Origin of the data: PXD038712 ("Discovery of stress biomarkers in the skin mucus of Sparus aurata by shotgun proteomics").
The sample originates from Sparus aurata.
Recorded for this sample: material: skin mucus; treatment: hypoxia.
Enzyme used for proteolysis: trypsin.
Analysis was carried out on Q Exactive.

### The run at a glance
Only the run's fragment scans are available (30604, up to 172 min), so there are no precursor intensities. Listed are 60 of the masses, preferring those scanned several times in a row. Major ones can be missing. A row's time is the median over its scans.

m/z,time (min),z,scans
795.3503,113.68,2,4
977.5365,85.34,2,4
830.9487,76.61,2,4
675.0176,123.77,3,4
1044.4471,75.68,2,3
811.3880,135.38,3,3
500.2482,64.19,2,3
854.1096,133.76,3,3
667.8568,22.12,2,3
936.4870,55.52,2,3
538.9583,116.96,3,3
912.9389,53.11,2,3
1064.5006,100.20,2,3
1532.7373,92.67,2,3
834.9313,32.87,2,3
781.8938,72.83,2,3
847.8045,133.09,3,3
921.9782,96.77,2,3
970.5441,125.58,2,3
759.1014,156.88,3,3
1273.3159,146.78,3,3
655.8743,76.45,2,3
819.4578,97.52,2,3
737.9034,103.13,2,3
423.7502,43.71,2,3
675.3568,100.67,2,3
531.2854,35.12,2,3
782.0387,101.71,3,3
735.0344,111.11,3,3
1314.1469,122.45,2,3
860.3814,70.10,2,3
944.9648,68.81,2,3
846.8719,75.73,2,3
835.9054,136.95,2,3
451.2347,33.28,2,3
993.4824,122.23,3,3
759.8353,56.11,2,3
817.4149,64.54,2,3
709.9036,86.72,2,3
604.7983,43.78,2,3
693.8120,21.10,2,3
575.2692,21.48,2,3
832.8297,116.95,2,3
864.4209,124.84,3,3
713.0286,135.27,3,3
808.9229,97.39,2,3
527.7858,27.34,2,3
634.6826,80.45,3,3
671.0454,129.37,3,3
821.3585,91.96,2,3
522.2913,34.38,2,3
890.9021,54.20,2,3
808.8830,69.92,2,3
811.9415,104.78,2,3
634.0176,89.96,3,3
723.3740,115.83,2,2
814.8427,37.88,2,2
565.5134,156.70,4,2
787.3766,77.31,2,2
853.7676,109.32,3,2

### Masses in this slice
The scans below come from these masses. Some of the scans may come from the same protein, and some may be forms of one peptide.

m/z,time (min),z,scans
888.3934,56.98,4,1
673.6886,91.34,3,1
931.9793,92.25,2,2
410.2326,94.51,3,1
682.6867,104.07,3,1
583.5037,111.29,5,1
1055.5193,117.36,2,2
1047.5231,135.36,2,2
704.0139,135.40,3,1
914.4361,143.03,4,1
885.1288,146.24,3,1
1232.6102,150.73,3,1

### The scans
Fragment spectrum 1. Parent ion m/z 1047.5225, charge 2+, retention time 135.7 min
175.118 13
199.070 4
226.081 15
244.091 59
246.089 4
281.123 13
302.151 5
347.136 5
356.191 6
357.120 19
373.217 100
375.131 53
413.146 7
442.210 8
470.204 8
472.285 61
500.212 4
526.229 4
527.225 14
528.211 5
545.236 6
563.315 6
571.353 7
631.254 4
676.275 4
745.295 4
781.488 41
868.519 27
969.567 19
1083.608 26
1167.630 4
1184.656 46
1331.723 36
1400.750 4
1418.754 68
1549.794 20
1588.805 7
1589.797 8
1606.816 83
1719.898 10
Explained peaks:
175.118,y1 +R
373.217,y3 +PT
472.285,y4 +V
571.353,y5 +V
781.488,y7 +PL
868.519,y8 +S
969.567,y9 +T
1083.608,y10 +N
1184.656,y11 +T
1331.723,y12 +F
1418.754,y13 +S
1549.794,y14 +M
1606.816,y15 +G
1719.898,y16 +I
244.091,b2 +EN
375.131,b3 +M
545.236,b5 +IG
676.275,b6 +M
356.191,y3-NH3
1167.630,y11-NH3
1400.750,y13-H2O
1588.805,y15-H2O
1589.797,y15-NH3
226.081,b2-H2O
357.120,b3-H2O
470.204,b4-H2O
527.225,b5-H2O
528.211,b5-NH3
745.295,b7-H2O
347.136,a3
246.089,internal NM
302.151,internal MIG
Assignment: ENMIGMSFTNTSPLVVPTR [0.99]
Source protein: Uncharacterized oxidoreductase YjmC-like (LOC115587339, A0A671UD72)

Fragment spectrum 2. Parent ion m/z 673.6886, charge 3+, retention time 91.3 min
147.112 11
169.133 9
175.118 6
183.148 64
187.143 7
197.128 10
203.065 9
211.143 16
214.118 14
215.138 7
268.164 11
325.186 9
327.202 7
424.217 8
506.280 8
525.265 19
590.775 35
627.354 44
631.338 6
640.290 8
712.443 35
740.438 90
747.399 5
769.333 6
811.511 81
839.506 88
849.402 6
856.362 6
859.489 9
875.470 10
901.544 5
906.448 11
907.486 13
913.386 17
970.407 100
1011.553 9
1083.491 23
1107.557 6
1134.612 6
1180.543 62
Explained peaks:
147.112,y1 +K
424.217,y4 +GGY
525.265,y5 +T
640.290,y6 +D
769.333,y7 +E
856.362,y8 +S
913.386,y9 +G
970.407,y10 +G
1083.491,y11 +I
1180.543,y12 +P
590.775,y12++
627.354,b7
740.438,b8 +L
839.506,b9 +V
712.443,a8
811.511,a9
169.133,internal VP-CO
183.148,internal PI-CO
197.128,internal VP
211.143,internal PI
268.164,internal PIG
325.186,internal PIGG
327.202,internal GGLV
Assignment: RVLSGGGLVPIGGSEDTGGYK [0.99]
Source protein: Uncharacterized oxidoreductase YjmC-like (LOC115587339, A0A671UD72)

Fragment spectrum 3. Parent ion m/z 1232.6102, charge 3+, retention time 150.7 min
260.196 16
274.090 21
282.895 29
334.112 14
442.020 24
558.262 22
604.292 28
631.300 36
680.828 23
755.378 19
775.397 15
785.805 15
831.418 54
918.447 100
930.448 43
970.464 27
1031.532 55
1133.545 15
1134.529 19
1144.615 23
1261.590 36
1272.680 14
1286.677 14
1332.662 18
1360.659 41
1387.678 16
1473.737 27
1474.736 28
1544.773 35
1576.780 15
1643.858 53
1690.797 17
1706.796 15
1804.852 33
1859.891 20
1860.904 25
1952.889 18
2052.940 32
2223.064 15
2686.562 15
Explained peaks:
260.196,y2 +IK
604.292,y5 +DND
831.418,y8 +GGI
918.447,y9 +S
1031.532,y10 +L
1144.615,y11 +I
1272.680,y12 +Q
1387.678,y13 +D
1474.736,y14 +S
1690.797,y16 +DT
1804.852,y17 +N
2052.940,y19 +TF
2223.064,y21 +AV
755.378,b7
970.464,b9 +NT
1133.545,b10 +Y
1261.590,b11 +Q
631.300,b11++
1360.659,b12 +V
680.828,b12++
1473.737,b13 +L
1544.773,b14 +A
1643.858,b15 +V
558.262,b10-H2O++
1332.662,a12
Assignment: GAIHTFQNTYQVLAVTFNDTSDQILSGGIDNDIK [0.99]
Source protein: U5 small nuclear ribonucleoprotein 40 kDa protein (SNRNP40, A0A671UBZ8)

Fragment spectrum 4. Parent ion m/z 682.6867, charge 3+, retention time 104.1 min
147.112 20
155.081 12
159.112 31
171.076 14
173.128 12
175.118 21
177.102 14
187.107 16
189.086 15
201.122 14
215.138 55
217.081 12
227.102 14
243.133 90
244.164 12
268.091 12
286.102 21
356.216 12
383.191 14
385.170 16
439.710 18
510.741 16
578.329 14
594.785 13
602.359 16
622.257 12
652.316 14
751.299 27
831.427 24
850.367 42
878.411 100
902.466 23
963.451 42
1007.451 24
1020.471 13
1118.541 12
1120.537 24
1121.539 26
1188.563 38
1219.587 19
Explained peaks:
175.118,y1 +R
602.359,y5
831.427,y7 +ND
902.466,y8 +A
1118.541,y10 +SE
1219.587,y11 +T
Assignment: QGSTLQLVTSEANDVNTIR [0.90]
Source protein: Basement membrane-specific heparan sulfate proteoglycan core protein-like (LOC115582735, A0A671WG67)

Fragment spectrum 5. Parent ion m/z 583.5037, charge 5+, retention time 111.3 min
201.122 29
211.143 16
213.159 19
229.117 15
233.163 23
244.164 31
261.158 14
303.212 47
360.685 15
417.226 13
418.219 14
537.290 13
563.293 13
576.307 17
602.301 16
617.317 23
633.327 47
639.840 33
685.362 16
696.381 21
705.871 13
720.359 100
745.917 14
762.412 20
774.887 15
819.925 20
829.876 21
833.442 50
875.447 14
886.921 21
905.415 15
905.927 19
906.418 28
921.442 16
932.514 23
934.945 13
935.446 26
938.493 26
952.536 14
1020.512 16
Explained peaks:
303.212,y2 +KR
576.307,y5 +ASD
633.327,y6 +G
720.359,y7 +S
360.685,y7++
833.442,y8 +L
417.226,y8++
932.514,y9 +V
211.143,b2 +LP
934.945,b18++
602.301,b7-H2O
935.446,b18++ isotope
Assignment: LPGHAGSVNEVAFHPEEPIVLSGASDKR [0.90]
Source protein: U5 small nuclear ribonucleoprotein 40 kDa protein (SNRNP40, A0A671UBZ8)

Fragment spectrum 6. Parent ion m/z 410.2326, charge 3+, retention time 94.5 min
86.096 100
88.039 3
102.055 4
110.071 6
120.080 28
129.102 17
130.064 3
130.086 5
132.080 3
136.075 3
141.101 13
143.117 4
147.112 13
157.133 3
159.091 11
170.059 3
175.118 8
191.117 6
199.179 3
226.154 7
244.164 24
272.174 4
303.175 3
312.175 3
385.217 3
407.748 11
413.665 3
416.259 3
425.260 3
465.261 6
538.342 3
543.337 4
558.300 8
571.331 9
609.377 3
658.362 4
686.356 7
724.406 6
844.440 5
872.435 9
Explained peaks:
147.112,y1 +K
244.164,y2 +P
407.748,y7++
465.261,y8++ +D
558.300,y9++ +W
129.102,y1-H2O
130.086,y1-NH3
226.154,y2-H2O
272.174,a2
86.096,imm L/I
88.039,imm D
120.080,imm F
159.091,imm W
Assignment: IWDVRPFAPK [0.99]
Source protein: U5 small nuclear ribonucleoprotein 40 kDa protein (SNRNP40, A0A671UBZ8)

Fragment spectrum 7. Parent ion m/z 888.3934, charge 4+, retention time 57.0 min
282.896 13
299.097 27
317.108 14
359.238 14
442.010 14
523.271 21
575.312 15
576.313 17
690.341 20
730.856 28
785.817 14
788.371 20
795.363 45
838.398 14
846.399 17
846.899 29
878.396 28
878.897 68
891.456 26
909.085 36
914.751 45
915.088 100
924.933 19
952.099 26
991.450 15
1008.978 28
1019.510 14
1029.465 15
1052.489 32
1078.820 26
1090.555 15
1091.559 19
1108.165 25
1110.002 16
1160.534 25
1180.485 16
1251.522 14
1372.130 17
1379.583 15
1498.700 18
Explained peaks: none
Assignment: unidentified

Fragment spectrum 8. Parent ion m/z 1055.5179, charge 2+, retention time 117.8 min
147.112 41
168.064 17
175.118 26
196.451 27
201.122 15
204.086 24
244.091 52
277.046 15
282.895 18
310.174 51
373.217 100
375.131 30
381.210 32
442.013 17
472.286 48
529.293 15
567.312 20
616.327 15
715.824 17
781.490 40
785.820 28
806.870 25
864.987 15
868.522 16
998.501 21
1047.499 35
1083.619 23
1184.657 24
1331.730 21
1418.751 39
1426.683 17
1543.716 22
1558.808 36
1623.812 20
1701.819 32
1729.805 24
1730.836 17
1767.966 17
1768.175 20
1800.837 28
Against scan 1, the neutral mass is about 15.99 Da heavier. The peaks in common include scan 1's y3, y4, y7, y8, y10, y11, y12 and y13.
Explained peaks:
175.118,y1 +R
373.217,y3 +PT
472.286,y4 +V
781.490,y7 +PLV
868.522,y8 +S
1083.619,y10 +NT
1184.657,y11 +T
1331.730,y12 +F
1418.751,y13 +S
244.091,b2 +EN
375.131,b3 +M
1558.808,y15-CH4SO
Assignment: ENMIGM[+15.9949]SFTNTSPLVVPTR [0.99]
Source protein: Uncharacterized oxidoreductase YjmC-like (LOC115587339, A0A671UD72)

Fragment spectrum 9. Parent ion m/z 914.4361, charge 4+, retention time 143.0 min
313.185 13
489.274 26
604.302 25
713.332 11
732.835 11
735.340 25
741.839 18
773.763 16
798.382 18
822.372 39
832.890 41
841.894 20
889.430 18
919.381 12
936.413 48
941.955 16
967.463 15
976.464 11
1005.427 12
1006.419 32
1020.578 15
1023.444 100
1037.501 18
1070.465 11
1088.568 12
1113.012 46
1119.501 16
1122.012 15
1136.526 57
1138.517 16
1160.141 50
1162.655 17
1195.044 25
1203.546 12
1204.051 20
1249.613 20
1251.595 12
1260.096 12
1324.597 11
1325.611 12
Explained peaks:
489.274,y4
604.302,y5 +D
735.340,y6 +M
822.372,y7 +S
936.413,y8 +N
1023.444,y9 +S
1136.526,y10 +L
1249.613,y11 +L
1324.597,b12
713.332,b13++ +T
741.839,b14++ +G
798.382,b15++ +L
841.894,b16++ +S
941.955,b18++ +LS
1122.012,b22++
1203.546,b23++ +Y
1260.096,b24++ +L
919.381,y8-NH3
1005.427,y9-H2O
1006.419,y9-NH3
1119.501,y10-NH3
732.835,b14-H2O++
832.890,b16-H2O++
889.430,b17-H2O++
976.464,b19-H2O++
1113.012,b22-H2O++
1195.044,b23-NH3++
1204.051,b23++ isotope
1325.611,b12 isotope
Assignment: LIYNMHGHGDSVTGLSLSSEGSYLLSNSMDNTVR [0.90]
Source protein: U5 small nuclear ribonucleoprotein 40 kDa protein (SNRNP40, A0A671UBZ8)

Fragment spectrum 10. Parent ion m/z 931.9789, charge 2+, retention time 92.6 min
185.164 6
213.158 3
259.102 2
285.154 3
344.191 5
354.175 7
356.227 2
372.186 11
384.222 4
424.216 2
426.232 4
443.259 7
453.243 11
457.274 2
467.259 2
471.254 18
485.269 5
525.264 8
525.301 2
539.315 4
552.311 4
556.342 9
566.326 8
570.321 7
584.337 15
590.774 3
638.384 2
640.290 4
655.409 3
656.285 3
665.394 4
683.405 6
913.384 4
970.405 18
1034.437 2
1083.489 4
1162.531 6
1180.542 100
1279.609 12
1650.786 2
Compared with scan 2, the neutral mass is about 156.10 Da lighter. The peaks in common include that scan's y4, y5, y6, y9, y10, y11, y12 and y12++. Shifted by that mass: that scan's b7 to 471.254 (b6 here), b8 to 584.337 (b7 here), b9 to 683.405 (b8 here).
Explained peaks:
424.216,y4
525.264,y5 +T
640.290,y6 +D
913.384,y9 +GSE
970.405,y10 +G
1083.489,y11 +I
1180.542,y12 +P
590.774,y12++
1279.609,y13 +V
1650.786,y18
213.158,b2 +VL
471.254,b6
584.337,b7 +L
683.405,b8 +V
1162.531,y12-H2O
453.243,b6-H2O
566.326,b7-H2O
665.394,b8-H2O
185.164,a2
443.259,a6
556.342,a7
655.409,a8
259.102,internal SGGG
285.154,internal GGGL
Assignment: VLSGGGLVPIGGSEDTGGYK [0.99]
Source protein: Uncharacterized oxidoreductase YjmC-like (LOC115587339, A0A671UD72)

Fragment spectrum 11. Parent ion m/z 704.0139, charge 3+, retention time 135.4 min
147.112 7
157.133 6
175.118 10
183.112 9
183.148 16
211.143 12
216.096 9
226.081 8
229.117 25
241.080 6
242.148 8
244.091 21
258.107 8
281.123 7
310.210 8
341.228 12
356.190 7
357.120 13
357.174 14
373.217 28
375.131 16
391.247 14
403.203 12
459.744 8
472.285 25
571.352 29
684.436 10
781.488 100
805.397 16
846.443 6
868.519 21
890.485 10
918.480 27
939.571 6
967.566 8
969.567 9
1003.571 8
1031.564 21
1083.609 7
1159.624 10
Same neutral mass as scan 8, at another charge, but 18 min later. Shared peaks include scan 8's b2, b3, y1, y3, y4, y7, y8 and y10.
Explained peaks:
175.118,y1 +R
373.217,y3 +PT
472.285,y4 +V
571.352,y5 +V
684.436,y6 +L
781.488,y7 +P
391.247,y7++
868.519,y8 +S
969.567,y9 +T
1083.609,y10 +N
244.091,b2 +EN
375.131,b3 +M
356.190,y3-NH3
226.081,b2-H2O
357.120,b3-H2O
216.096,a2
183.148,internal PL-CO
211.143,internal PL
310.210,internal PLV
Assignment: ENMIGM[+15.9949]SFTNTSPLVVPTR [0.99]
Source protein: Uncharacterized oxidoreductase YjmC-like (LOC115587339, A0A671UD72)

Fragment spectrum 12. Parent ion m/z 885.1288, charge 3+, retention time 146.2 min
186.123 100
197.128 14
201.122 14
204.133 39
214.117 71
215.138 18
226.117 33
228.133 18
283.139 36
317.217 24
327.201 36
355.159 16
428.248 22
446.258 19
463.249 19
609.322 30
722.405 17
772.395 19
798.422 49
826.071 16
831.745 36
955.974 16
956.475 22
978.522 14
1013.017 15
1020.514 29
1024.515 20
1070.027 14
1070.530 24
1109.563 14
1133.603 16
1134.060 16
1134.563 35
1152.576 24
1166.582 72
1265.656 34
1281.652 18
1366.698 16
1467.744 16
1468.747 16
Explained peaks:
204.133,y2 +GK
317.217,y3 +L
446.258,y4 +E
609.322,y5 +Y
722.405,y6 +L
978.522,y8 +QQ
1109.563,y9 +M
1166.582,y10 +G
1265.656,y11 +V
1366.698,y12 +T
1467.744,y13 +T
214.117,b2 +NV
327.201,b3 +L
428.248,b4 +T
772.395,b8-H2O
186.123,a2
197.128,internal LT-H2O
201.122,internal TV
215.138,internal LT
283.139,internal PGQ
1468.747,y13 isotope
Assignment: NVLTGGTFPGQLTTVGMQQLYELGK selected as M+1 [0.90]; alternatively NVLTGGTFPGQ[+0.9840]LTTVGMQQLYELGK [0.05]
The 1 Da shift has two readings: isotope or deamidation.
Source protein: Acid phosphatase 6, lysophosphatidic (ACP6, A0A671W8M9)

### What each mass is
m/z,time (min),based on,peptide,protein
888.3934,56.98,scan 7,not assigned,-
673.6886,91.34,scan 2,RVLSGGGLVPIGGSEDTGGYK,Uncharacterized oxidoreductase YjmC-like (A0A671UD72)
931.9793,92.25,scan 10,VLSGGGLVPIGGSEDTGGYK,Uncharacterized oxidoreductase YjmC-like (A0A671UD72)
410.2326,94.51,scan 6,IWDVRPFAPK,SNRNP40
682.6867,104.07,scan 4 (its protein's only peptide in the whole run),QGSTLQLVTSEANDVNTIR,Basement membrane-specific heparan sulfate proteoglycan core protein-like (A0A671WG67) (rests on one peptide)
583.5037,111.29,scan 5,LPGHAGSVNEVAFHPEEPIVLSGASDKR,SNRNP40
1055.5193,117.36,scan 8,ENMIGM[+15.9949]SFTNTSPLVVPTR,Uncharacterized oxidoreductase YjmC-like (A0A671UD72)
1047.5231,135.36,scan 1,ENMIGMSFTNTSPLVVPTR,Uncharacterized oxidoreductase YjmC-like (A0A671UD72)
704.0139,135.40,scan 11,ENMIGM[+15.9949]SFTNTSPLVVPTR,Uncharacterized oxidoreductase YjmC-like (A0A671UD72)
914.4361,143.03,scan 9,LIYNMHGHGDSVTGLSLSSEGSYLLSNSMDNTVR,SNRNP40
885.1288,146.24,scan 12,NVLTGGTFPGQLTTVGMQQLYELGK selected as M+1,ACP6
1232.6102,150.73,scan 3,GAIHTFQNTYQVLAVTFNDTSDQILSGGIDNDIK,SNRNP40

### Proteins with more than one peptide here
- Scans 1, 2, 8, 10 and 11: 3 peptides of Uncharacterized oxidoreductase YjmC-like (LOC115587339, A0A671UD72). These scans cover residues 133-151 and 216-236 of its 362 residues.
- Scans 3, 5, 6 and 9: 4 peptides of U5 small nuclear ribonucleoprotein 40 kDa protein (SNRNP40, A0A671UBZ8). These scans cover residues 175-208, 217-260 and 313-340 of its 347 residues.